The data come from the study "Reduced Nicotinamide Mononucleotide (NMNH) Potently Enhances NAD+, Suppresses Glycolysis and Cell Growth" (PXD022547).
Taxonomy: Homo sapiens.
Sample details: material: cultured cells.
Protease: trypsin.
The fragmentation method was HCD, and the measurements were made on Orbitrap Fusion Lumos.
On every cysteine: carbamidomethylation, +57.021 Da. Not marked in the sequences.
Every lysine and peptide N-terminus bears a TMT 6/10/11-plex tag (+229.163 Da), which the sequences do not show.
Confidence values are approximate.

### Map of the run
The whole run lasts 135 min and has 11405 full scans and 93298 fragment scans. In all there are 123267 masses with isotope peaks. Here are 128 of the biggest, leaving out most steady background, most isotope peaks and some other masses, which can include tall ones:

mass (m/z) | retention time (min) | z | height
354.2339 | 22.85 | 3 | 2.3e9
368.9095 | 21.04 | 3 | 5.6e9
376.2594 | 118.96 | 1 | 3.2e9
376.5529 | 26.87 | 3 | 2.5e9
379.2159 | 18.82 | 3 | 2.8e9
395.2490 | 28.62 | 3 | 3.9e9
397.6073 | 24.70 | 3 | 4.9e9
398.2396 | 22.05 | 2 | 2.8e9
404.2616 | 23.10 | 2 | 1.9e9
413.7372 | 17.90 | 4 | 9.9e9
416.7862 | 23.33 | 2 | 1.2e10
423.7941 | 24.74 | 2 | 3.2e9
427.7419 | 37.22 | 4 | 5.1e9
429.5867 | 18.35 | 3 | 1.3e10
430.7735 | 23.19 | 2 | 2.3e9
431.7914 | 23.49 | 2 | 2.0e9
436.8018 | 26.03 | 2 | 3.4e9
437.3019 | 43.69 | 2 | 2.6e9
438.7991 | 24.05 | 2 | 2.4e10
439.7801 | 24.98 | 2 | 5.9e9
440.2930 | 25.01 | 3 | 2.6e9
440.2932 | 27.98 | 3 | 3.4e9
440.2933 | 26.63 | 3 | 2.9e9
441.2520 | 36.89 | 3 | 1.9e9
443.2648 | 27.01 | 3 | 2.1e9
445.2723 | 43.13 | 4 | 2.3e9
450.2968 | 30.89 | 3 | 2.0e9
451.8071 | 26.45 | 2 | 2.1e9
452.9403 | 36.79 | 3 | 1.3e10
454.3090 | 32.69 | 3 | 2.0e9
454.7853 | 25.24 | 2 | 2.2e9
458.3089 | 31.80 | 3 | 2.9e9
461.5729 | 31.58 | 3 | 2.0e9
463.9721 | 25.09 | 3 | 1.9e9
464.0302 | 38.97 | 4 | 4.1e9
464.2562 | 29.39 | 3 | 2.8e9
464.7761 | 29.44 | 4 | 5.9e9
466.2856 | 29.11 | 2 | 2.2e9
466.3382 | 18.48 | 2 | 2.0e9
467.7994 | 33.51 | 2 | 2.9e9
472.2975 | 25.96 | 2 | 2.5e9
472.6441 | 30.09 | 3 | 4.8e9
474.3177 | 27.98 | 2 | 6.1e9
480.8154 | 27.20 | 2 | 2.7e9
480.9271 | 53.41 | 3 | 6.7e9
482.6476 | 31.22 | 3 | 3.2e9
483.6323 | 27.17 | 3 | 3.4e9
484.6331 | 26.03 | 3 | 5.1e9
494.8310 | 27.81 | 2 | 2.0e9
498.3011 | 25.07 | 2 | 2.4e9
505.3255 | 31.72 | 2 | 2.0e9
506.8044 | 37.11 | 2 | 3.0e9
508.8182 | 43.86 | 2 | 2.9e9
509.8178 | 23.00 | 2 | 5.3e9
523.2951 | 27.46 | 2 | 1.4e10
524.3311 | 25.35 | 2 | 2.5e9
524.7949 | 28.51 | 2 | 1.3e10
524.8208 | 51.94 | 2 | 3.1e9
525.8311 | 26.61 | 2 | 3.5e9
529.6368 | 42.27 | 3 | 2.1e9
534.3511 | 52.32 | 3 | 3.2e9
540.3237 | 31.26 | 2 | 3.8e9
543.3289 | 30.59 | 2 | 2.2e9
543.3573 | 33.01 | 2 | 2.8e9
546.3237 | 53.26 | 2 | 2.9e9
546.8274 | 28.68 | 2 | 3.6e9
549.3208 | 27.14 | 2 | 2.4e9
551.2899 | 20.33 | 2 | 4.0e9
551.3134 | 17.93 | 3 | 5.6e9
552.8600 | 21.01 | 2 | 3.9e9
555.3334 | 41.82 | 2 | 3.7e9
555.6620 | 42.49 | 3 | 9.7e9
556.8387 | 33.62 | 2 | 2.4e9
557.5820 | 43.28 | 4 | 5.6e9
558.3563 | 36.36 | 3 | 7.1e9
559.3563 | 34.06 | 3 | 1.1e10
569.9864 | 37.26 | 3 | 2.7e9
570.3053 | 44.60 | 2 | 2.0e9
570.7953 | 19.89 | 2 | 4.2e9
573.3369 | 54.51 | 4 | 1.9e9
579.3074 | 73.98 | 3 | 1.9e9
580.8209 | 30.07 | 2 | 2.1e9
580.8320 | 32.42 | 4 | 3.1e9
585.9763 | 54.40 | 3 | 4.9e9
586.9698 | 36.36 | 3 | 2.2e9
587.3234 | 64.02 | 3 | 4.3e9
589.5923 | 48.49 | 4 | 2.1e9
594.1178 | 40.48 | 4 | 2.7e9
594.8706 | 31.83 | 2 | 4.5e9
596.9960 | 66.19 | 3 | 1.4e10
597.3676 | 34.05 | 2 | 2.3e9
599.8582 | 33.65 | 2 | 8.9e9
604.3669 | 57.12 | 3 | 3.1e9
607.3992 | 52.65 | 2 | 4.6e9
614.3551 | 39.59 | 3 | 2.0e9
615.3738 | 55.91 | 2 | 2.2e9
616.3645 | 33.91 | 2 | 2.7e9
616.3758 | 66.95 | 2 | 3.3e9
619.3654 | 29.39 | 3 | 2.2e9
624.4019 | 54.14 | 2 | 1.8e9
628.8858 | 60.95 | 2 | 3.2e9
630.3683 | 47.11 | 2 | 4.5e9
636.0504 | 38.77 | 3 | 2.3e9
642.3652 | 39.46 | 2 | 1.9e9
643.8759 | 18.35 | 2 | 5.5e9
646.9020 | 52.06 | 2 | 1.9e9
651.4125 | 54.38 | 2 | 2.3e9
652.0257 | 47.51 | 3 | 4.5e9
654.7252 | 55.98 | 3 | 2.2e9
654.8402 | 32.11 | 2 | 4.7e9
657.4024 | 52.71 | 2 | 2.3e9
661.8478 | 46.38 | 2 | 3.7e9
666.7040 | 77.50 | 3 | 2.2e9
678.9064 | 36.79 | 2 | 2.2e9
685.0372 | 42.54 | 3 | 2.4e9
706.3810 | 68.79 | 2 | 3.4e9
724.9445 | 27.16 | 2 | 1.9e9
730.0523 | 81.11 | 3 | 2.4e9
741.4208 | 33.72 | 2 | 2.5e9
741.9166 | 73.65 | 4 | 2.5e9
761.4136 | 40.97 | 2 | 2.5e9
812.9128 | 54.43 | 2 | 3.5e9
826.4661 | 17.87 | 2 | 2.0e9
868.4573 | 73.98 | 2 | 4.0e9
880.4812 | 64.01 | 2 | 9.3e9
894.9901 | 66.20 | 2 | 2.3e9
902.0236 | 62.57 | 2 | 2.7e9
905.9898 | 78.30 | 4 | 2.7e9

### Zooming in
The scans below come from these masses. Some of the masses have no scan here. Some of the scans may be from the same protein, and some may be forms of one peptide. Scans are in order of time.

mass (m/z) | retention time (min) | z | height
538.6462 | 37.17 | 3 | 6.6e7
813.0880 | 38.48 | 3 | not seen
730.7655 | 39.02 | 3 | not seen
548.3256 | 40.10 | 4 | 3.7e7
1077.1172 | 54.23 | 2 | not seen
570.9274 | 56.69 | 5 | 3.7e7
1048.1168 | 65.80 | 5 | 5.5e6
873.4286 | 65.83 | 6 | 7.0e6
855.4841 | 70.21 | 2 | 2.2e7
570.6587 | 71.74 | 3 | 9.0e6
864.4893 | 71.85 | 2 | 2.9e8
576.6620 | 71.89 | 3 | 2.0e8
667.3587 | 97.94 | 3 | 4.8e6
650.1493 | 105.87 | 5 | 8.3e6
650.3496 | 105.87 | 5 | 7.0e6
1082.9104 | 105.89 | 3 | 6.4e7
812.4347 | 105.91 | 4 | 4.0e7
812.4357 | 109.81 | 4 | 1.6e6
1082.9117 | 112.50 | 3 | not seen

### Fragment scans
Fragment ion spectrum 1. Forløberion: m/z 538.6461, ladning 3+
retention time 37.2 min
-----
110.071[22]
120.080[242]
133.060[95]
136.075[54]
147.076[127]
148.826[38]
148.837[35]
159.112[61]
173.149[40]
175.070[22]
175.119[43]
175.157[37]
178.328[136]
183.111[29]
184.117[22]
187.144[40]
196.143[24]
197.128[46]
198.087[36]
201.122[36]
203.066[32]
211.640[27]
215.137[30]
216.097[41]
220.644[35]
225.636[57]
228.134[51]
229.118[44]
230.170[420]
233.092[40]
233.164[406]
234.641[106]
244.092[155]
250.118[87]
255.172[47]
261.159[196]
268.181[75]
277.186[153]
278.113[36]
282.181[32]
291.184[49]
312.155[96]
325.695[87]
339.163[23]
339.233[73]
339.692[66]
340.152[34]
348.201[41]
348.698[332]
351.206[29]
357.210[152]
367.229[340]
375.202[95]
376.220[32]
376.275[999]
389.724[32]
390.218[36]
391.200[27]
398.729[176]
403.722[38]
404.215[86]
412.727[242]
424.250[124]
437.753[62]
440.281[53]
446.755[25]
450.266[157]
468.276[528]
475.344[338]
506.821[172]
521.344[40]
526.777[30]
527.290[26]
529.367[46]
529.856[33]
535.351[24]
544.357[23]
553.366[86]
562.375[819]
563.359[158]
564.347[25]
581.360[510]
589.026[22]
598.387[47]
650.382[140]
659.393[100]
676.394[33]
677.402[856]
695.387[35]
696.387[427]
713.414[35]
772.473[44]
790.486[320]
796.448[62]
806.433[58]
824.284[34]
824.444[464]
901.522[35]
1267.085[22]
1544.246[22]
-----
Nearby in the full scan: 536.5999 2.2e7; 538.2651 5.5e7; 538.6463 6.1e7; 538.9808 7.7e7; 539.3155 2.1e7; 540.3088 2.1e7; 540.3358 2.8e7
Best match: HTLN[Deamidated]QIDSVK (confidence 0.99)
Protein: Alpha-2-HS-glycoprotein (AHSG, P12763, Bos taurus), a common contaminant
Annotation: [(376.28, "y1"), (475.34, "y2"), (562.38, "y3"), (677.40, "y4"), (790.49, "y5"), (367.23, "b1"), (184.12, "b1^2+"), (468.28, "b2"), (234.64, "b2^2+"), (581.36, "b3"), (291.18, "b3^2+"), (696.39, "b4"), (348.70, "b4^2+"), (824.44, "b5"), (412.73, "b5^2+"), (526.78, "b7^2+"), (659.39, "y4-H2O"), (772.47, "y5-H2O"), (901.52, "y6-NH3"), (450.27, "b2-H2O"), (225.64, "b2-H2O^2+"), (282.18, "b3-H2O^2+"), (339.69, "b4-H2O^2+"), (806.43, "b5-H2O"), (403.72, "b5-H2O^2+"), (404.22, "b5-NH3^2+"), (339.23, "a1"), (440.28, "a2"), (553.37, "a3"), (796.45, "a5"), (175.07, "int DS-CO"), (187.14, "int TL-CO"), (197.13, "int TL-H2O"), (201.12, "int LN[Deamidated]-CO"), (203.07, "int DS"), (215.14, "int TL"), (216.10, "int N[Deamidated]Q-CO"), (229.12, "int LN[Deamidated]"), (244.09, "int N[Deamidated]Q"), (110.07, "immonium H"), (230.17, "intact tag")]

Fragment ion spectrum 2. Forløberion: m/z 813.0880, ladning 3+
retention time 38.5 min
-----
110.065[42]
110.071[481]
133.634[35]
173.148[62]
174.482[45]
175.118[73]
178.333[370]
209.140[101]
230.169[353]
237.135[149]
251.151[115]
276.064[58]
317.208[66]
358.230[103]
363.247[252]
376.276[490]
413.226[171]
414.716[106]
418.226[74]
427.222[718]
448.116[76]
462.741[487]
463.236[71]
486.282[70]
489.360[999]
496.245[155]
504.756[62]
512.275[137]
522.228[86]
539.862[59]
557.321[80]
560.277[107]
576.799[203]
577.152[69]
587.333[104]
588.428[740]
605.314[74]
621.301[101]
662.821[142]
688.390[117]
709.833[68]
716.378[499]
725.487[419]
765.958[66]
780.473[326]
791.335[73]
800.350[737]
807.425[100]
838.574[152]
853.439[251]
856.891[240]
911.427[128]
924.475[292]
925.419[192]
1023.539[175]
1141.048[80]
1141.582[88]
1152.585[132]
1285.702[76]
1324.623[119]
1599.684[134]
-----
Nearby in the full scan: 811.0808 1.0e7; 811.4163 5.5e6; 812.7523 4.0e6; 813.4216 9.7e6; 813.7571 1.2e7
Best match: QQTQ[Deamidated]HAVEGDCDIHVLK (confidence 0.98)
Protein: Alpha-2-HS-glycoprotein (AHSG, P12763, Bos taurus), a common contaminant
Annotation: [(376.28, "y1"), (489.36, "y2"), (588.43, "y3"), (725.49, "y4"), (363.25, "y4^2+"), (838.57, "y5"), (557.32, "y7^2+"), (358.23, "b1"), (486.28, "b2"), (587.33, "b3"), (716.38, "b4"), (853.44, "b5"), (427.22, "b5^2+"), (924.48, "b6"), (462.74, "b6^2+"), (1023.54, "b7"), (512.28, "b7^2+"), (1152.59, "b8"), (576.80, "b8^2+"), (605.31, "b9^2+"), (1324.62, "b10"), (662.82, "b10^2+"), (1599.68, "b12"), (800.35, "b12^2+"), (856.89, "b13^2+"), (925.42, "b14^2+"), (791.34, "b12-H2O^2+"), (209.14, "int HV-CO"), (237.14, "int HV"), (251.15, "int IH"), (276.06, "int DC"), (448.12, "int GDCD"), (110.07, "immonium H"), (230.17, "intact tag")]

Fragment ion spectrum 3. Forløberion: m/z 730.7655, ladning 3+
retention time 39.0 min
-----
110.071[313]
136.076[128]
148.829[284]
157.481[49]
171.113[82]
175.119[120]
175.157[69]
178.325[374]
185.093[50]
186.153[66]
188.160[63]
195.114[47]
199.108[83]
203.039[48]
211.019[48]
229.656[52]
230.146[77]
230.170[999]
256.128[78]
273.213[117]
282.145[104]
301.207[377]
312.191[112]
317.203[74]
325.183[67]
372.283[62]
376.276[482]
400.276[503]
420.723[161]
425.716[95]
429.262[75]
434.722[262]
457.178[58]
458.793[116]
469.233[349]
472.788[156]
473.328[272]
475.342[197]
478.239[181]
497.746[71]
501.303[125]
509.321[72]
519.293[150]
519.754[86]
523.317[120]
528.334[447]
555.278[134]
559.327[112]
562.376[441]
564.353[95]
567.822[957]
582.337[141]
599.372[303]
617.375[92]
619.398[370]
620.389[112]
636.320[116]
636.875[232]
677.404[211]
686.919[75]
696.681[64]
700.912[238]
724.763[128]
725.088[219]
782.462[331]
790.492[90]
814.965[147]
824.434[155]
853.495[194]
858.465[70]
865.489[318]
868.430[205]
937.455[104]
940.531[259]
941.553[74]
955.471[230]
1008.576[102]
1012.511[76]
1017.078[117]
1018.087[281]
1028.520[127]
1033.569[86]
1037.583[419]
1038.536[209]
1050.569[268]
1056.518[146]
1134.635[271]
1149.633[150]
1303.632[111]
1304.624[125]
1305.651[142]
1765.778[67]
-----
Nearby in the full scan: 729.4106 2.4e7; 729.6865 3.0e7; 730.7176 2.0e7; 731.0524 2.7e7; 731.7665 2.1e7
Against scan 1, the neutral mass is about 576.36 Da heavier. Shared peaks include that scan's y1, y2, y3, y4 and y5. Shifted by that mass, divided by the ion's charge: scan 1's b4^2+ to 636.88 (b7^2+ here), b5^2+ to 700.91 (b8^2+ here), b7^2+ to 814.97 (b10^2+ here).
Best match: GYKHTLNQIDSVK (confidence 0.99)
Protein: Alpha-2-HS-glycoprotein (AHSG, P12763, Bos taurus), a common contaminant
Annotation: [(376.28, "y1"), (475.34, "y2"), (562.38, "y3"), (677.40, "y4"), (790.49, "y5"), (472.79, "b4^2+"), (523.32, "b5^2+"), (636.88, "b7^2+"), (700.91, "b8^2+"), (814.97, "b10^2+"), (858.47, "b11^2+"), (724.76, "precursor-H2O^3+"), (725.09, "precursor-NH3^3+"), (110.07, "immonium H"), (136.08, "immonium Y"), (230.17, "intact tag")]

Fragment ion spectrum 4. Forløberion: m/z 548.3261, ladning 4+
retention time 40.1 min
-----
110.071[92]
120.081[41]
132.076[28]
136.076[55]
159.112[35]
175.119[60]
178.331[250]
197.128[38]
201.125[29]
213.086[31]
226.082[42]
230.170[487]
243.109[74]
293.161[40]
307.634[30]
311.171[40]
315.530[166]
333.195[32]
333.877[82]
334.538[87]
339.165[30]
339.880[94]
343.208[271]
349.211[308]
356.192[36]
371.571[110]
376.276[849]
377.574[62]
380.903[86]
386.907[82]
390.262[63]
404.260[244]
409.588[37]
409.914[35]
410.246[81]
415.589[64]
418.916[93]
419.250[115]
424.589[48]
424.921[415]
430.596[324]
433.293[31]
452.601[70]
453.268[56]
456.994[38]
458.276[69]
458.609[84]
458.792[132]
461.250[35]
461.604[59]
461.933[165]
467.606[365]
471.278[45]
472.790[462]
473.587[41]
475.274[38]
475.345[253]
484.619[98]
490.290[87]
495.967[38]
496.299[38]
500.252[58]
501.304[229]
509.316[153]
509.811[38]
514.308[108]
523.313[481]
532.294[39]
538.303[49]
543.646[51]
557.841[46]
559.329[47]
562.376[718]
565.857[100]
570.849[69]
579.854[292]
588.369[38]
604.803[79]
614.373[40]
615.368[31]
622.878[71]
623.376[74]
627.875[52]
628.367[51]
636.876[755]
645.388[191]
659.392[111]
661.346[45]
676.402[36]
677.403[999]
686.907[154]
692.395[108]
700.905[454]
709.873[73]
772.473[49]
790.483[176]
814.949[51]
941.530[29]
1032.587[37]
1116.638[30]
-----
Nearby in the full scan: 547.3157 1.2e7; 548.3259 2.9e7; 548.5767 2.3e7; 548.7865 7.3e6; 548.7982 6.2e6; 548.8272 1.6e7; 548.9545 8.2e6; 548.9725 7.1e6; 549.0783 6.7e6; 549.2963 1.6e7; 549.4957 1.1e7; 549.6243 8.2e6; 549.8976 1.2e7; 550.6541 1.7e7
The same neutral mass as scan 3, at another charge. Shared peaks include scan 3's b5^2+, b7^2+, b8^2+, y1, y2, y3, y4 and y5.
Best match: GYKHTLNQIDSVK (confidence 0.99)
Protein: Alpha-2-HS-glycoprotein (AHSG, P12763, Bos taurus), a common contaminant
Annotation: [(376.28, "y1"), (475.35, "y2"), (562.38, "y3"), (677.40, "y4"), (790.48, "y5"), (1032.59, "y7"), (692.40, "y10^2+"), (461.93, "y10^3+"), (404.26, "b3^2+"), (472.79, "b4^2+"), (315.53, "b4^3+"), (523.31, "b5^2+"), (349.21, "b5^3+"), (579.85, "b6^2+"), (386.91, "b6^3+"), (636.88, "b7^2+"), (424.92, "b7^3+"), (700.91, "b8^2+"), (467.61, "b8^3+"), (543.65, "b10^3+"), (659.39, "y4-H2O"), (772.47, "y5-H2O"), (514.31, "b5-H2O^2+"), (570.85, "b6-H2O^2+"), (627.88, "b7-H2O^2+"), (628.37, "b7-NH3^2+"), (243.11, "int NQ"), (356.19, "int LNQ"), (110.07, "immonium H"), (136.08, "immonium Y"), (230.17, "intact tag")]

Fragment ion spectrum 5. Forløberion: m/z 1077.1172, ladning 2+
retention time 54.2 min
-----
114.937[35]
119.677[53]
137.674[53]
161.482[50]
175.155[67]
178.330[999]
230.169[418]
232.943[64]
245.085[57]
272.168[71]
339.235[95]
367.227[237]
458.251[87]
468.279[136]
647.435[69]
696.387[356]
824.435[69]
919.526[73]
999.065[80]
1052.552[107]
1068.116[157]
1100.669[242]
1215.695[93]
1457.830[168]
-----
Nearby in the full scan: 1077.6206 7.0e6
Best match: HTLN[Deamidated]QIDSVKVWPR with an M+1 precursor (confidence 0.75)
Protein: Alpha-2-HS-glycoprotein (AHSG, P12763, Bos taurus), a common contaminant, if the peptide is right
Annotation: [(272.17, "y2"), (458.25, "y3"), (1100.67, "y7"), (1215.70, "y8"), (367.23, "b1"), (468.28, "b2"), (696.39, "b4"), (824.44, "b5"), (1052.55, "b7"), (919.53, "b6-H2O"), (339.24, "a1"), (1068.12, "precursor-NH3^2+"), (230.17, "intact tag")]

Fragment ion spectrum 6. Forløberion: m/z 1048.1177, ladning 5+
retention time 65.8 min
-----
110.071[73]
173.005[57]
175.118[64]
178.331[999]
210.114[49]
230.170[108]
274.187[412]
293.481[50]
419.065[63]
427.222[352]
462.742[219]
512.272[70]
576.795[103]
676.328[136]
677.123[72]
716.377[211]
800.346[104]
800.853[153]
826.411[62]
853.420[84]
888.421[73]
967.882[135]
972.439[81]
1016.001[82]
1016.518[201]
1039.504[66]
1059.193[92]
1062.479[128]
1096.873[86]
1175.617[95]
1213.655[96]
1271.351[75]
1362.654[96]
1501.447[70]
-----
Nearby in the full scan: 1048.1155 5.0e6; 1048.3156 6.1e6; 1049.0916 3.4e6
Best match: Q[Deamidated]QTQHAVEGDCDIHVLKQDGQFSVLFTKCDSSPDSAEDVR with an M+1 precursor (confidence 0.50); else QQTQ[Deamidated]HAVEGDCDIHVLKQDGQFSVLFTKCDSSPDSAEDVR with an M+1 precursor (confidence 0.20); else QQ[Deamidated]TQHAVEGDCDIHVLKQDGQFSVLFTKCDSSPDSAEDVR with an M+1 precursor (confidence 0.15)
Protein: Alpha-2-HS-glycoprotein (AHSG, P12763, Bos taurus), a common contaminant
Annotation for the leading candidate: [(175.12, "y1"), (274.19, "y2"), (676.33, "y6"), (888.42, "y8"), (1062.48, "y10"), (716.38, "b4"), (853.42, "b5"), (427.22, "b5^2+"), (462.74, "b6^2+"), (512.27, "b7^2+"), (576.80, "b8^2+"), (800.35, "b12^2+"), (110.07, "immonium H"), (230.17, "intact tag"), (800.85, "b12^2+ 13C")]

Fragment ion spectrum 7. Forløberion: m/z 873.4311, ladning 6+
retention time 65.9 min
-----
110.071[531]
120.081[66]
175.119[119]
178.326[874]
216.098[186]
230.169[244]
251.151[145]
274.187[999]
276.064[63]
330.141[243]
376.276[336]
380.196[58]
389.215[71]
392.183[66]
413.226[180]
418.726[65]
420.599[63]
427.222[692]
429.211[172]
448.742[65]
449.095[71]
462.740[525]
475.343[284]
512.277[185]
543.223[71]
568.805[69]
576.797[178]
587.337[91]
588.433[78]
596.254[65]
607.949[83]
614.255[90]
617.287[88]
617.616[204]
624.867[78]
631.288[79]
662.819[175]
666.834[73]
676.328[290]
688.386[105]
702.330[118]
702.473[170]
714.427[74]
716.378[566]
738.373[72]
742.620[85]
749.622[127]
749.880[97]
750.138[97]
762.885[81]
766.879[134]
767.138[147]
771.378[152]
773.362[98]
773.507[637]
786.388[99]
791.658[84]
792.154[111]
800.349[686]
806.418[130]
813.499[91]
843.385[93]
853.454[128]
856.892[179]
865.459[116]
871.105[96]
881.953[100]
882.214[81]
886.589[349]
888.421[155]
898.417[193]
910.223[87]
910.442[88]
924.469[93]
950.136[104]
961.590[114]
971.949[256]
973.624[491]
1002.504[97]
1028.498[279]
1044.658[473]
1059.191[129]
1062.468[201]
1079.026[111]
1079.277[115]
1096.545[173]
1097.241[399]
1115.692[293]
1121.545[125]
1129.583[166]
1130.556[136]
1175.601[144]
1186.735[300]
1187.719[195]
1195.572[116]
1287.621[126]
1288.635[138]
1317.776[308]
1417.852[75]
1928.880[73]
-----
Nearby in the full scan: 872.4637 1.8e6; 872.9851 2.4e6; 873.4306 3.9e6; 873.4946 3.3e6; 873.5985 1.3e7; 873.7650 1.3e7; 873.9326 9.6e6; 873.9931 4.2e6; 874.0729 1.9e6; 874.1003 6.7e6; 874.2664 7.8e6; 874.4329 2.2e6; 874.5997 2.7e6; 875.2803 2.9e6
Against scan 2, the neutral mass is about 2798.30 Da heavier. Recurring here: scan 2's b5^2+, b6, b6^2+, b7^2+, b8^2+, b10^2+, b12^2+ and b13^2+.
Best match: QQTQ[Deamidated]HAVEGDCDIHVLKQDGQFSVLFTKCDSSPDSAEDVR (confidence 0.60); else Q[Deamidated]QTQHAVEGDCDIHVLKQDGQFSVLFTKCDSSPDSAEDVR (confidence 0.35)
Too few site-determining ions to place the modification firmly.
Protein: Alpha-2-HS-glycoprotein (AHSG, P12763, Bos taurus), a common contaminant
Annotation for the leading candidate: [(175.12, "y1"), (274.19, "y2"), (389.22, "y3"), (676.33, "y6"), (1062.47, "y10"), (898.42, "y14^2+"), (971.95, "y15^2+"), (1028.50, "y16^2+"), (1121.55, "y18^2+"), (1287.62, "y21^2+"), (1096.55, "y25^3+"), (1129.58, "y26^3+"), (587.34, "b3"), (716.38, "b4"), (427.22, "b5^2+"), (924.47, "b6"), (462.74, "b6^2+"), (512.28, "b7^2+"), (576.80, "b8^2+"), (662.82, "b10^2+"), (800.35, "b12^2+"), (856.89, "b13^2+"), (617.29, "b14^3+"), (688.39, "a4"), (110.07, "immonium H"), (120.08, "immonium F"), (230.17, "intact tag")]

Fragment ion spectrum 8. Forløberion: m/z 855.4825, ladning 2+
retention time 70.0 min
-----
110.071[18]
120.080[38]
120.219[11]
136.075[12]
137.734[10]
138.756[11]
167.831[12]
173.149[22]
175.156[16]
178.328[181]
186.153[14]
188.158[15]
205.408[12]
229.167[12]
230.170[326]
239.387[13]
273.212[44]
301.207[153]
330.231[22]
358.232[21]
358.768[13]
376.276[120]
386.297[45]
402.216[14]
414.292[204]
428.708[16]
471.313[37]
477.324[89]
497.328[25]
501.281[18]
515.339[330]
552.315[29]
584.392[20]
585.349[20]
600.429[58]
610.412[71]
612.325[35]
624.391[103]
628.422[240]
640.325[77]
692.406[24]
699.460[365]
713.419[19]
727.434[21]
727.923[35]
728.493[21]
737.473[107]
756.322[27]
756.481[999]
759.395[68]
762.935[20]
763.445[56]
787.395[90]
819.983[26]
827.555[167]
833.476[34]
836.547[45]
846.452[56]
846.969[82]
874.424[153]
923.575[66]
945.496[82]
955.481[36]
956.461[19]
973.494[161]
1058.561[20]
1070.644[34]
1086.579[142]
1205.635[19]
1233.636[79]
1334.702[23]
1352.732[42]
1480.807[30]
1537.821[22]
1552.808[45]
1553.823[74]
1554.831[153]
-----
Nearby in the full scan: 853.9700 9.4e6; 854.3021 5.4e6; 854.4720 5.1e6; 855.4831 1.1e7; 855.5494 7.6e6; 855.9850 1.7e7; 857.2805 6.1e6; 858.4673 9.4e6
Best match: QD[Dehydrated]GQFSVLFTK (confidence 0.85)
Protein: Alpha-2-HS-glycoprotein (AHSG, P12763, Bos taurus), a common contaminant
Annotation: [(376.28, "y1"), (477.32, "y2"), (624.39, "y3"), (737.47, "y4"), (836.55, "y5"), (923.58, "y6"), (1070.64, "y7"), (1352.73, "y10"), (358.23, "b1"), (640.33, "b4"), (787.40, "b5"), (874.42, "b6"), (973.49, "b7"), (1086.58, "b8"), (1233.64, "b9"), (1334.70, "b10"), (955.48, "b7-H2O"), (956.46, "b7-NH3"), (330.23, "a1"), (759.40, "a5"), (945.50, "a7"), (846.97, "precursor-NH3^2+"), (120.08, "immonium F"), (230.17, "intact tag")]

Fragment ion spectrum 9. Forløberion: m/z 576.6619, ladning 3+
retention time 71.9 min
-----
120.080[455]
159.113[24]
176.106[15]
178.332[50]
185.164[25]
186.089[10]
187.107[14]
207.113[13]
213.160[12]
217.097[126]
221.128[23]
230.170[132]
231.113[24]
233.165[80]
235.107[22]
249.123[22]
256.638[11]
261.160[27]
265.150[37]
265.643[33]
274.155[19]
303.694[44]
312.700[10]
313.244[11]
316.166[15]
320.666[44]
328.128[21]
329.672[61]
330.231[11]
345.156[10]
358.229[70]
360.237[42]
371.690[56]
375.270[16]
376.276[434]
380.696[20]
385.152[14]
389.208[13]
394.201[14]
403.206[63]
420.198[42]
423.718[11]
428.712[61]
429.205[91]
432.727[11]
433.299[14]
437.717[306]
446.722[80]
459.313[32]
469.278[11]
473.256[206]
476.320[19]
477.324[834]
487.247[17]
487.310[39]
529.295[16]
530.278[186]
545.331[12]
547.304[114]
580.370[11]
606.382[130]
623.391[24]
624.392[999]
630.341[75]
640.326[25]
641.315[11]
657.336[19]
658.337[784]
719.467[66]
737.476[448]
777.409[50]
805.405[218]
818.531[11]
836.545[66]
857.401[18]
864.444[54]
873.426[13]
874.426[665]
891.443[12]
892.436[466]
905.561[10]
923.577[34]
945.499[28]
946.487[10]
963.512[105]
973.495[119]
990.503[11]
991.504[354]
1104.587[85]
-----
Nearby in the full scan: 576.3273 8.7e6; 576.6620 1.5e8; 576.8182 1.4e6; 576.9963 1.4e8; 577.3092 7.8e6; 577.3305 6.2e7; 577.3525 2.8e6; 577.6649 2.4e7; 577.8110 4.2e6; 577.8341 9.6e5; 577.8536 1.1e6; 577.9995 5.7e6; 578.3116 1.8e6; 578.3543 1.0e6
Compared with scan 8, the neutral mass is about 18.01 Da heavier. The peaks in common include that scan's b1, y1, y2, y3, y4, y5 and y6. Moved by the same mass: scan 8's b4 to 658.34, b5 to 805.41, b6 to 892.44, b7 to 991.50, b8 to 1104.59.
Best match: QDGQFSVLFTK (confidence 0.99)
Protein: Alpha-2-HS-glycoprotein (AHSG, P12763, Bos taurus), a common contaminant
Annotation: [(376.28, "y1"), (477.32, "y2"), (624.39, "y3"), (312.70, "y3^2+"), (737.48, "y4"), (836.55, "y5"), (923.58, "y6"), (358.23, "b1"), (473.26, "b2"), (530.28, "b3"), (658.34, "b4"), (805.41, "b5"), (892.44, "b6"), (991.50, "b7"), (1104.59, "b8"), (459.31, "y2-H2O"), (606.38, "y3-H2O"), (303.69, "y3-H2O^2+"), (719.47, "y4-H2O"), (360.24, "y4-H2O^2+"), (818.53, "y5-H2O"), (905.56, "y6-H2O"), (640.33, "b4-H2O"), (641.32, "b4-NH3"), (874.43, "b6-H2O"), (973.50, "b7-H2O"), (330.23, "a1"), (630.34, "a4"), (777.41, "a5"), (864.44, "a6"), (963.51, "a7"), (159.11, "int SV-CO"), (185.16, "int VL-CO"), (186.09, "int GQ"), (187.11, "int SV"), (207.11, "int FS-CO"), (213.16, "int VL"), (217.10, "int FS-H2O"), (221.13, "int FT-CO"), (231.11, "int FT-H2O"), (233.17, "int LF-CO"), (235.11, "int FS"), (249.12, "int FT"), (261.16, "int LF"), (120.08, "immonium F"), (230.17, "intact tag")]

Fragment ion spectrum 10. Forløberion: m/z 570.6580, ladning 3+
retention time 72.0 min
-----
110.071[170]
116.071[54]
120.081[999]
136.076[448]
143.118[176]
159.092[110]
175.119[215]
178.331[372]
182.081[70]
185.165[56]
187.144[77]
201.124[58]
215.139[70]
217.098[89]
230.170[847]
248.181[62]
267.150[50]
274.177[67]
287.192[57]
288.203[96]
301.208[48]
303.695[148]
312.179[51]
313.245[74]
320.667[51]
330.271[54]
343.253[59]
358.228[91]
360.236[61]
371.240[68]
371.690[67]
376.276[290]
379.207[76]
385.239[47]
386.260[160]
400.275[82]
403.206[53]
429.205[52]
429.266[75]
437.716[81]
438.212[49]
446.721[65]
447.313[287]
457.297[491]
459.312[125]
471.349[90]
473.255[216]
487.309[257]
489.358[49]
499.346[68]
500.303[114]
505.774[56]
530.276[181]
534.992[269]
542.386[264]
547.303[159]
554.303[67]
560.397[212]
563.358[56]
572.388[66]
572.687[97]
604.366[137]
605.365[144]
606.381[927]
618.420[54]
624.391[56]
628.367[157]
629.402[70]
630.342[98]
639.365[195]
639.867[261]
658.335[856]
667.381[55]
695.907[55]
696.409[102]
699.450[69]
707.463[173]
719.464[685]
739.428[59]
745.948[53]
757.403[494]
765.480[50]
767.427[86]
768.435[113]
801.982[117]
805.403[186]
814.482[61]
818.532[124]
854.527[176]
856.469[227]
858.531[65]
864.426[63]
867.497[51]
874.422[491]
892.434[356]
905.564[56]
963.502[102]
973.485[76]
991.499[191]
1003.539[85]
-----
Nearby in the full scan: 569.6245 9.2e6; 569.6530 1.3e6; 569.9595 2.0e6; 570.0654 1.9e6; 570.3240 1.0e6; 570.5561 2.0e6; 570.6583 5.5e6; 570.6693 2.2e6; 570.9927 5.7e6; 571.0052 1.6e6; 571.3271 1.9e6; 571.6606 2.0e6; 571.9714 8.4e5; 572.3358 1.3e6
Against scan 9, the neutral mass is about 18.01 Da lighter. Recurring here: that scan's b1, b2, b3, b4, b5, b6, b7 and y1. Shifted by that mass, divided by the ion's charge: that scan's y2 to 459.31, y3 to 606.38, y3^2+ to 303.70, y4 to 719.46, y5 to 818.53.
Best match: QDGQFSVLFT[Dehydrated]K (confidence 0.90)
Protein: Alpha-2-HS-glycoprotein (AHSG, P12763, Bos taurus), a common contaminant
Annotation: [(376.28, "y1"), (459.31, "y2"), (606.38, "y3"), (303.70, "y3^2+"), (719.46, "y4"), (360.24, "y4^2+"), (818.53, "y5"), (905.56, "y6"), (358.23, "b1"), (473.26, "b2"), (530.28, "b3"), (658.34, "b4"), (805.40, "b5"), (892.43, "b6"), (991.50, "b7"), (874.42, "b6-H2O"), (973.49, "b7-H2O"), (630.34, "a4"), (963.50, "a7"), (120.08, "immonium F"), (230.17, "intact tag")]

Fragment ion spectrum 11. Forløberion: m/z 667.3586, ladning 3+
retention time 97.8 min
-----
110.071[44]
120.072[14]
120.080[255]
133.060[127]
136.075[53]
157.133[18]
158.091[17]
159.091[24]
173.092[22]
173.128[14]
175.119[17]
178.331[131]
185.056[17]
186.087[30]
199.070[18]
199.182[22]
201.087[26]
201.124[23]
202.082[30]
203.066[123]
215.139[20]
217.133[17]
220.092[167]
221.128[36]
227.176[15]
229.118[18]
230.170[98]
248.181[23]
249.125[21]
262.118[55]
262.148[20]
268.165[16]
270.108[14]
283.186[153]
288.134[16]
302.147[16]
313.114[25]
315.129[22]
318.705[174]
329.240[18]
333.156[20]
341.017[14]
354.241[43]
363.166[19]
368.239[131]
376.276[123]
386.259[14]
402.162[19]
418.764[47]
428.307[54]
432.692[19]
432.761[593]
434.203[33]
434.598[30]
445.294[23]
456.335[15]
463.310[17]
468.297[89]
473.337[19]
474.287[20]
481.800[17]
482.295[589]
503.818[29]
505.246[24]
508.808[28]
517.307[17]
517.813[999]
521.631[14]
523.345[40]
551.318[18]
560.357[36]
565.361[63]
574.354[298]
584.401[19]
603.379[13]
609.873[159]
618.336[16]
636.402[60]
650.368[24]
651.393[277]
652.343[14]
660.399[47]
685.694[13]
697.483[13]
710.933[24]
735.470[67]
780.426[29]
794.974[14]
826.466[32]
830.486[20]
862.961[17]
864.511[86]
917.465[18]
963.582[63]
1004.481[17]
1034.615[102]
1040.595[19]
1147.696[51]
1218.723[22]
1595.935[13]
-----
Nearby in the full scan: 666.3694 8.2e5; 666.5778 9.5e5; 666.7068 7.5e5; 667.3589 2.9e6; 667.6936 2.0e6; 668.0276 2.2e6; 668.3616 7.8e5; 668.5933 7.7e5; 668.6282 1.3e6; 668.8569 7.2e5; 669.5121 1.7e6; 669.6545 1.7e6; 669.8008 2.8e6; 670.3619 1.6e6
Best match: VVHAVEVALATFNAESN (confidence 0.99)
Protein: Alpha-2-HS-glycoprotein (AHSG, P12763, Bos taurus), a common contaminant
Annotation: [(133.06, "y1"), (220.09, "y2"), (329.24, "b1"), (428.31, "b2"), (565.36, "b3"), (283.19, "b3^2+"), (636.40, "b4"), (318.71, "b4^2+"), (735.47, "b5"), (368.24, "b5^2+"), (864.51, "b6"), (432.76, "b6^2+"), (963.58, "b7"), (482.30, "b7^2+"), (1034.62, "b8"), (517.81, "b8^2+"), (1147.70, "b9"), (574.35, "b9^2+"), (609.87, "b10^2+"), (660.40, "b11^2+"), (826.47, "b14^2+"), (202.08, "y2-H2O"), (203.07, "y2-NH3"), (402.16, "y4-H2O"), (508.81, "b8-H2O^2+"), (651.39, "b11-H2O^2+"), (158.09, "int NA-CO"), (173.09, "int AT"), (186.09, "int NA"), (201.09, "int AE"), (201.12, "int VE-CO"), (221.13, "int TF-CO"), (229.12, "int VE"), (249.13, "int TF"), (262.12, "int FN"), (315.13, "int NAE"), (333.16, "int FNA"), (363.17, "int TFN"), (434.20, "int ATFN"), (110.07, "immonium H"), (120.08, "immonium F"), (230.17, "intact tag")]

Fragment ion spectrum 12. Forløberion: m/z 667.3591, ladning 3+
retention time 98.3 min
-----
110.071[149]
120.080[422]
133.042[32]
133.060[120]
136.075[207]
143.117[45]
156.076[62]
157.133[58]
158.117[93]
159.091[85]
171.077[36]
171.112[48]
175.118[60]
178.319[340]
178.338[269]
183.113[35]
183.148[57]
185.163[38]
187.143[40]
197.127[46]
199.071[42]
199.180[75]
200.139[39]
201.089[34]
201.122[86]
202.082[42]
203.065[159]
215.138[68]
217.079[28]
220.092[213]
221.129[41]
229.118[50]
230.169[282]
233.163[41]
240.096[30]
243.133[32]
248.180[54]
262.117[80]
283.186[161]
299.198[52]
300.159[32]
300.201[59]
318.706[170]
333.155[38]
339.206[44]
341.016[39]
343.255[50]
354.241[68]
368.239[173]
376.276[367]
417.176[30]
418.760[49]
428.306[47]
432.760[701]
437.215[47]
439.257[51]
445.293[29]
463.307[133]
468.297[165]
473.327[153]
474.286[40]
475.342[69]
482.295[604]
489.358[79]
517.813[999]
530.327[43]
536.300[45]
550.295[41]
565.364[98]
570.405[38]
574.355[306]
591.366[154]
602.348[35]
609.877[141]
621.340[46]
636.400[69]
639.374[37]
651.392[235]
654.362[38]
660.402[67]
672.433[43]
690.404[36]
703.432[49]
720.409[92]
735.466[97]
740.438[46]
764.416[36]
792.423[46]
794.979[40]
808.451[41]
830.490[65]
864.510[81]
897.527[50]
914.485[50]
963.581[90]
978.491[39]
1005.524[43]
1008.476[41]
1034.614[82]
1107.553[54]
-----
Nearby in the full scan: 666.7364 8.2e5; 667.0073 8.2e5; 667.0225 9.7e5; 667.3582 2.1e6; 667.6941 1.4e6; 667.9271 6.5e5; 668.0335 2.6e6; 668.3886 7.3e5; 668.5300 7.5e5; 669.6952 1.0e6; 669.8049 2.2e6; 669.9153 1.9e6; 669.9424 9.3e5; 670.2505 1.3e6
Same precursor as scan 11. The peaks in common include scan 11's b7^2+, b8, b8^2+, b9^2+, b10^2+, b11^2+, y1 and y2.
Best match: VVHAVEVALATFNAESN (confidence 0.99)
Protein: Alpha-2-HS-glycoprotein (AHSG, P12763, Bos taurus), a common contaminant
Annotation: [(133.06, "y1"), (220.09, "y2"), (428.31, "b2"), (565.36, "b3"), (283.19, "b3^2+"), (636.40, "b4"), (318.71, "b4^2+"), (735.47, "b5"), (368.24, "b5^2+"), (864.51, "b6"), (432.76, "b6^2+"), (963.58, "b7"), (482.30, "b7^2+"), (1034.61, "b8"), (517.81, "b8^2+"), (574.36, "b9^2+"), (609.88, "b10^2+"), (660.40, "b11^2+"), (202.08, "y2-H2O"), (203.07, "y2-NH3"), (651.39, "b11-H2O^2+"), (143.12, "int AV-CO"), (171.11, "int AV"), (199.07, "int ES-H2O"), (201.12, "int VE-CO"), (217.08, "int ES"), (229.12, "int VE"), (262.12, "int FN"), (333.16, "int FNA"), (437.22, "int HAVE"), (110.07, "immonium H"), (120.08, "immonium F"), (230.17, "intact tag")]

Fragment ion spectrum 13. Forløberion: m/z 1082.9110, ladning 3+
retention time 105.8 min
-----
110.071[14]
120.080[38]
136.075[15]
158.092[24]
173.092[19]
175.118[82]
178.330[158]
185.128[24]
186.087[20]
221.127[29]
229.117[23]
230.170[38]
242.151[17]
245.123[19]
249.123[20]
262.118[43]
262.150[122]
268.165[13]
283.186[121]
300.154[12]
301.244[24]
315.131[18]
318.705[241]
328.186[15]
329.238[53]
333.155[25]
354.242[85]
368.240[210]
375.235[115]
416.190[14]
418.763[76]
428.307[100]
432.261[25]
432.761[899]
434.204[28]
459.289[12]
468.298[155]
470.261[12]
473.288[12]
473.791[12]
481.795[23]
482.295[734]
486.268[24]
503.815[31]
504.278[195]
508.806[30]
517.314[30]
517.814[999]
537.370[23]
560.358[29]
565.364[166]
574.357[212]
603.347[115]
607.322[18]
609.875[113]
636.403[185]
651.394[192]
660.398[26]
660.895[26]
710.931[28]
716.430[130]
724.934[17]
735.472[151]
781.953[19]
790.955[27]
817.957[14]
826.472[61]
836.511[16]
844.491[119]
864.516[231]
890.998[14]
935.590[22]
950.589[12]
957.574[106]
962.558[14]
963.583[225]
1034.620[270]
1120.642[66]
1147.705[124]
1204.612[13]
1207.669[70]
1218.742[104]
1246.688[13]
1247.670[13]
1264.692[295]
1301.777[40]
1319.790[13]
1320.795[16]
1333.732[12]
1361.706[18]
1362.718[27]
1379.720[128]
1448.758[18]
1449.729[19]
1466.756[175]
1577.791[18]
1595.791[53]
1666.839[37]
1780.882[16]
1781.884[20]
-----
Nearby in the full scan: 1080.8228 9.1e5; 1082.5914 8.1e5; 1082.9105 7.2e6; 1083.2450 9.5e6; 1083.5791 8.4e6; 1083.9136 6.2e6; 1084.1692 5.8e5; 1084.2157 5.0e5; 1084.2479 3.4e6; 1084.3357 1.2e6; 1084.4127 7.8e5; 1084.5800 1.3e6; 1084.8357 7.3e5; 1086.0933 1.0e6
Against scan 12, the neutral mass is about 1246.66 Da heavier. Recurring here: scan 12's b6^2+, b7, b7^2+, b8, b8^2+, b9^2+, b10^2+ and b11^2+. Moved by the same mass: scan 12's y1 to 1379.72 (y12 here), y2 to 1466.76 (y13 here).
Best match: VVHAVEVALATFNAESN[Deamidated]GSYLQLVEISR (confidence 0.99)
Protein: Alpha-2-HS-glycoprotein (AHSG, P12763, Bos taurus), a common contaminant
Annotation: [(175.12, "y1"), (262.15, "y2"), (375.24, "y3"), (504.28, "y4"), (603.35, "y5"), (716.43, "y6"), (844.49, "y7"), (957.57, "y8"), (1120.64, "y9"), (1207.67, "y10"), (1264.69, "y11"), (1379.72, "y12"), (1466.76, "y13"), (1595.79, "y14"), (1666.84, "y15"), (1780.88, "y16"), (329.24, "b1"), (428.31, "b2"), (565.36, "b3"), (283.19, "b3^2+"), (636.40, "b4"), (318.71, "b4^2+"), (735.47, "b5"), (368.24, "b5^2+"), (864.52, "b6"), (432.76, "b6^2+"), (963.58, "b7"), (482.30, "b7^2+"), (1034.62, "b8"), (517.81, "b8^2+"), (1147.71, "b9"), (574.36, "b9^2+"), (1218.74, "b10"), (609.88, "b10^2+"), (1319.79, "b11"), (660.40, "b11^2+"), (790.96, "b13^2+"), (826.47, "b14^2+"), (891.00, "b15^2+"), (158.09, "y1-NH3"), (245.12, "y2-NH3"), (486.27, "y4-H2O"), (1246.69, "y11-H2O"), (1247.67, "y11-NH3"), (1361.71, "y12-H2O"), (1449.73, "y13-NH3"), (1577.79, "y14-H2O"), (473.29, "b7-H2O^2+"), (508.81, "b8-H2O^2+"), (1301.78, "b11-H2O"), (651.39, "b11-H2O^2+"), (724.93, "b12-H2O^2+"), (781.95, "b13-H2O^2+"), (817.96, "b14-NH3^2+"), (301.24, "a1"), (537.37, "a3"), (935.59, "a7"), (173.09, "int AT"), (185.13, "int AL"), (186.09, "int NA"), (221.13, "int TF-CO"), (229.12, "int VE"), (242.15, "int LQ"), (249.12, "int TF"), (262.12, "int FN"), (300.15, "int AVE"), (315.13, "int NAE"), (328.19, "int VEV"), (333.16, "int FNA"), (434.20, "int ATFN"), (470.26, "int QLVE"), (110.07, "immonium H"), (120.08, "immonium F"), (136.08, "immonium Y"), (230.17, "intact tag"), (473.79, "b7-H2O^2+ 13C"), (660.90, "b11^2+ 13C"), (1320.80, "b11 13C"), (1362.72, "y12-H2O 13C"), (1781.88, "y16 13C")]

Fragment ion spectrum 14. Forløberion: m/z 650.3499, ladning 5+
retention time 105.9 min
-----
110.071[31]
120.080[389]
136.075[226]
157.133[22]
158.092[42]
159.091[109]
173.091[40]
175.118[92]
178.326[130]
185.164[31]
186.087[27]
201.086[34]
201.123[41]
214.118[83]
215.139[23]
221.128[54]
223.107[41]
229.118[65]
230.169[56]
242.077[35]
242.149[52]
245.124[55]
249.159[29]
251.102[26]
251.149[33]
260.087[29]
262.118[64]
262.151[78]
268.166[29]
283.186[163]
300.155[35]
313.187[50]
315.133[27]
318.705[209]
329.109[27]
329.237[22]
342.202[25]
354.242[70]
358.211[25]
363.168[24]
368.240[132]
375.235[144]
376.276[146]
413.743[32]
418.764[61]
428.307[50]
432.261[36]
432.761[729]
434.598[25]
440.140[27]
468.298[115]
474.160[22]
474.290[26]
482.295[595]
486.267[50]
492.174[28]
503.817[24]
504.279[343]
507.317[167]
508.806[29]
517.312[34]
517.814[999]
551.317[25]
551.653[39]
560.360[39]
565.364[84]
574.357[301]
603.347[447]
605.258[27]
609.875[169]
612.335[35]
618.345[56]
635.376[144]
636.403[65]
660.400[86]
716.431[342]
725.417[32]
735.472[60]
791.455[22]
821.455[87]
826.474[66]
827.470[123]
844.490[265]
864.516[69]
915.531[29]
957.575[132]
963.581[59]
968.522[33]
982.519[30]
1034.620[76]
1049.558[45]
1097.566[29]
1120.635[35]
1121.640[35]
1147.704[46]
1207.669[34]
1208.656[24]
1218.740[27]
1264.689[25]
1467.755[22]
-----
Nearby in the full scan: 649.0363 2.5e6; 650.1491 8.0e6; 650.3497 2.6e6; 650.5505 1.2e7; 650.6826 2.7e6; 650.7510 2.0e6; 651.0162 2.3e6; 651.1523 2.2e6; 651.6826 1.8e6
Best match: VVHAVEVALATFNAESN[Deamidated]GSYLQLVEISR with an M+1 precursor (confidence 0.70); else VVHAVEVALATFN[Deamidated]AESNGSYLQLVEISR with an M+1 precursor (confidence 0.20)
Protein: Alpha-2-HS-glycoprotein (AHSG, P12763, Bos taurus), a common contaminant
Annotation for the leading candidate: [(175.12, "y1"), (262.15, "y2"), (375.24, "y3"), (504.28, "y4"), (603.35, "y5"), (716.43, "y6"), (844.49, "y7"), (957.58, "y8"), (1120.64, "y9"), (1207.67, "y10"), (1264.69, "y11"), (329.24, "b1"), (428.31, "b2"), (565.36, "b3"), (283.19, "b3^2+"), (636.40, "b4"), (318.71, "b4^2+"), (735.47, "b5"), (368.24, "b5^2+"), (864.52, "b6"), (432.76, "b6^2+"), (963.58, "b7"), (482.30, "b7^2+"), (1034.62, "b8"), (517.81, "b8^2+"), (1147.70, "b9"), (574.36, "b9^2+"), (1218.74, "b10"), (609.88, "b10^2+"), (660.40, "b11^2+"), (826.47, "b14^2+"), (158.09, "y1-NH3"), (245.12, "y2-NH3"), (358.21, "y3-NH3"), (486.27, "y4-H2O"), (827.47, "y7-NH3"), (413.74, "y7-H2O^2+"), (508.81, "b8-H2O^2+"), (173.09, "int AT"), (186.09, "int NA"), (201.09, "int AE"), (201.12, "int IS"), (223.11, "int SY-CO"), (229.12, "int VE"), (242.08, "int SN[Deamidated]G-H2O"), (242.15, "int LQ"), (251.10, "int SY"), (260.09, "int SN[Deamidated]G"), (262.12, "int FN"), (300.16, "int AVE"), (342.20, "int LVE"), (363.17, "int TFN"), (110.07, "immonium H"), (120.08, "immonium F"), (136.08, "immonium Y"), (230.17, "intact tag"), (1121.64, "y9 13C")]

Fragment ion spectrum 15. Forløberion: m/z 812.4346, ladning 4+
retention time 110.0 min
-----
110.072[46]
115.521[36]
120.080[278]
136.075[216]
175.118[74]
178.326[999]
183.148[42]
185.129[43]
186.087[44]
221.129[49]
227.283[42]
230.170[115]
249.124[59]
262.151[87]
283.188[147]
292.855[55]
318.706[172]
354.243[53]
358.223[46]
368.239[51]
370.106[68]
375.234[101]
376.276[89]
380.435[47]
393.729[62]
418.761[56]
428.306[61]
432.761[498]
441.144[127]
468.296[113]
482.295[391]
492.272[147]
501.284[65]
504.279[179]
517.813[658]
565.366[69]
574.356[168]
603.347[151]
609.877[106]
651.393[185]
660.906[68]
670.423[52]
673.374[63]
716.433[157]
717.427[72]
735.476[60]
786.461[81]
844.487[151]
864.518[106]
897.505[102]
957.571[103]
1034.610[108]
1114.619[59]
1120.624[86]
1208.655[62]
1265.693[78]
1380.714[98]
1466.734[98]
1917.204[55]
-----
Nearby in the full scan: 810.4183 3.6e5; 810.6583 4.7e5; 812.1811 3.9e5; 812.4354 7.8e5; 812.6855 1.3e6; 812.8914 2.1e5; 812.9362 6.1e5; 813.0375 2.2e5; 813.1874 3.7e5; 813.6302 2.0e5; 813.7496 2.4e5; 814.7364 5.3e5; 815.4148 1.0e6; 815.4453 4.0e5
Best match: VVHAVEVALATFNAESN[Deamidated]GSYLQLVEISR (confidence 0.35)
Protein: Alpha-2-HS-glycoprotein (AHSG, P12763, Bos taurus), a common contaminant, if the peptide is right
Annotation: [(175.12, "y1"), (262.15, "y2"), (375.23, "y3"), (504.28, "y4"), (603.35, "y5"), (716.43, "y6"), (844.49, "y7"), (957.57, "y8"), (1120.62, "y9"), (1466.73, "y13"), (428.31, "b2"), (565.37, "b3"), (283.19, "b3^2+"), (318.71, "b4^2+"), (735.48, "b5"), (368.24, "b5^2+"), (864.52, "b6"), (432.76, "b6^2+"), (482.30, "b7^2+"), (1034.61, "b8"), (517.81, "b8^2+"), (574.36, "b9^2+"), (609.88, "b10^2+"), (651.39, "b11-H2O^2+"), (185.13, "int AL"), (186.09, "int NA"), (221.13, "int TF-CO"), (249.12, "int TF"), (110.07, "immonium H"), (120.08, "immonium F"), (136.08, "immonium Y"), (230.17, "intact tag")]

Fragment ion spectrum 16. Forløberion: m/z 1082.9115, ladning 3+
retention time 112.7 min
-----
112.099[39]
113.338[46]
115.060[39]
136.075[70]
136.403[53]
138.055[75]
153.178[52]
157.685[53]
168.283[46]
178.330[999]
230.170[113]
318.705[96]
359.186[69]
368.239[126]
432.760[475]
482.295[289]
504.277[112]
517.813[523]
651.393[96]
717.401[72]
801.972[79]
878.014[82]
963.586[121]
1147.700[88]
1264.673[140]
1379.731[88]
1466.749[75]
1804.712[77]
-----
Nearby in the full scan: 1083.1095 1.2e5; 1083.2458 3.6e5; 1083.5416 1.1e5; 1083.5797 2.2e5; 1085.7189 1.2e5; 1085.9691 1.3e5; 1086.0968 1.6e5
Best match: VVHAVEVALATFNAESN[Deamidated]GSYLQLVEISR (confidence 0.40)
Protein: Alpha-2-HS-glycoprotein (AHSG, P12763, Bos taurus), a common contaminant, if the peptide is right
Annotation: [(504.28, "y4"), (1466.75, "y13"), (318.71, "b4^2+"), (368.24, "b5^2+"), (432.76, "b6^2+"), (963.59, "b7"), (482.30, "b7^2+"), (517.81, "b8^2+"), (1147.70, "b9"), (651.39, "b11-H2O^2+"), (136.08, "immonium Y"), (230.17, "intact tag")]

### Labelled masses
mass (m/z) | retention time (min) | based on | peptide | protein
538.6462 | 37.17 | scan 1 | HTLN[Deamidated]QIDSVK | AHSG of Bos taurus, a contaminant
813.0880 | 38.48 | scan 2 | QQTQ[Deamidated]HAVEGDCDIHVLK | AHSG of Bos taurus, a contaminant
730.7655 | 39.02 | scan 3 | GYKHTLNQIDSVK | AHSG of Bos taurus, a contaminant
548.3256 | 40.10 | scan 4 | GYKHTLNQIDSVK | AHSG of Bos taurus, a contaminant
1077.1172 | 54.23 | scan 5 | HTLN[Deamidated]QIDSVKVWPR with an M+1 precursor (uncertain) | AHSG of Bos taurus, a contaminant, if the peptide is right
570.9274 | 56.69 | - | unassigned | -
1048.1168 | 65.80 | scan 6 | Q[Deamidated]QTQHAVEGDCDIHVLKQDGQFSVLFTKCDSSPDSAEDVR with an M+1 precursor (uncertain) | AHSG of Bos taurus, a contaminant
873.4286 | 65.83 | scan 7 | QQTQ[Deamidated]HAVEGDCDIHVLKQDGQFSVLFTKCDSSPDSAEDVR (site uncertain) | AHSG of Bos taurus, a contaminant
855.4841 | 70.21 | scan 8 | QD[Dehydrated]GQFSVLFTK | AHSG of Bos taurus, a contaminant
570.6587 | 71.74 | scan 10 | QDGQFSVLFT[Dehydrated]K | AHSG of Bos taurus, a contaminant
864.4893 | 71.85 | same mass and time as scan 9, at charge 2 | QDGQFSVLFTK | AHSG of Bos taurus, a contaminant
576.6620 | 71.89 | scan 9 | QDGQFSVLFTK | AHSG of Bos taurus, a contaminant
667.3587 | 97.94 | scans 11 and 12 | VVHAVEVALATFNAESN | AHSG of Bos taurus, a contaminant
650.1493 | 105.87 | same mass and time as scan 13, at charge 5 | VVHAVEVALATFNAESN[Deamidated]GSYLQLVEISR | AHSG of Bos taurus, a contaminant
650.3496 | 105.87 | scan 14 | VVHAVEVALATFNAESN[Deamidated]GSYLQLVEISR with an M+1 precursor (uncertain) | AHSG of Bos taurus, a contaminant
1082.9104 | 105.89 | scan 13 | VVHAVEVALATFNAESN[Deamidated]GSYLQLVEISR | AHSG of Bos taurus, a contaminant
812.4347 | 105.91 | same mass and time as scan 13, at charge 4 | VVHAVEVALATFNAESN[Deamidated]GSYLQLVEISR | AHSG of Bos taurus, a contaminant
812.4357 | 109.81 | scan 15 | VVHAVEVALATFNAESN[Deamidated]GSYLQLVEISR (only a guess) | AHSG of Bos taurus, a contaminant, if the peptide is right
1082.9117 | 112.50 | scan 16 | VVHAVEVALATFNAESN[Deamidated]GSYLQLVEISR (only a guess) | AHSG of Bos taurus, a contaminant, if the peptide is right

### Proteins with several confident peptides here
- Scans 1, 2, 3, 4, 6, 7, 8, 9, 10, 11, 12, 13 and 14: 7 peptides of Alpha-2-HS-glycoprotein (AHSG, P12763, Bos taurus), a common contaminant. These scans cover residues 55-67, 104-143 and 160-187 of its 359 residues. Scans 5, 15 and 16 may belong here too.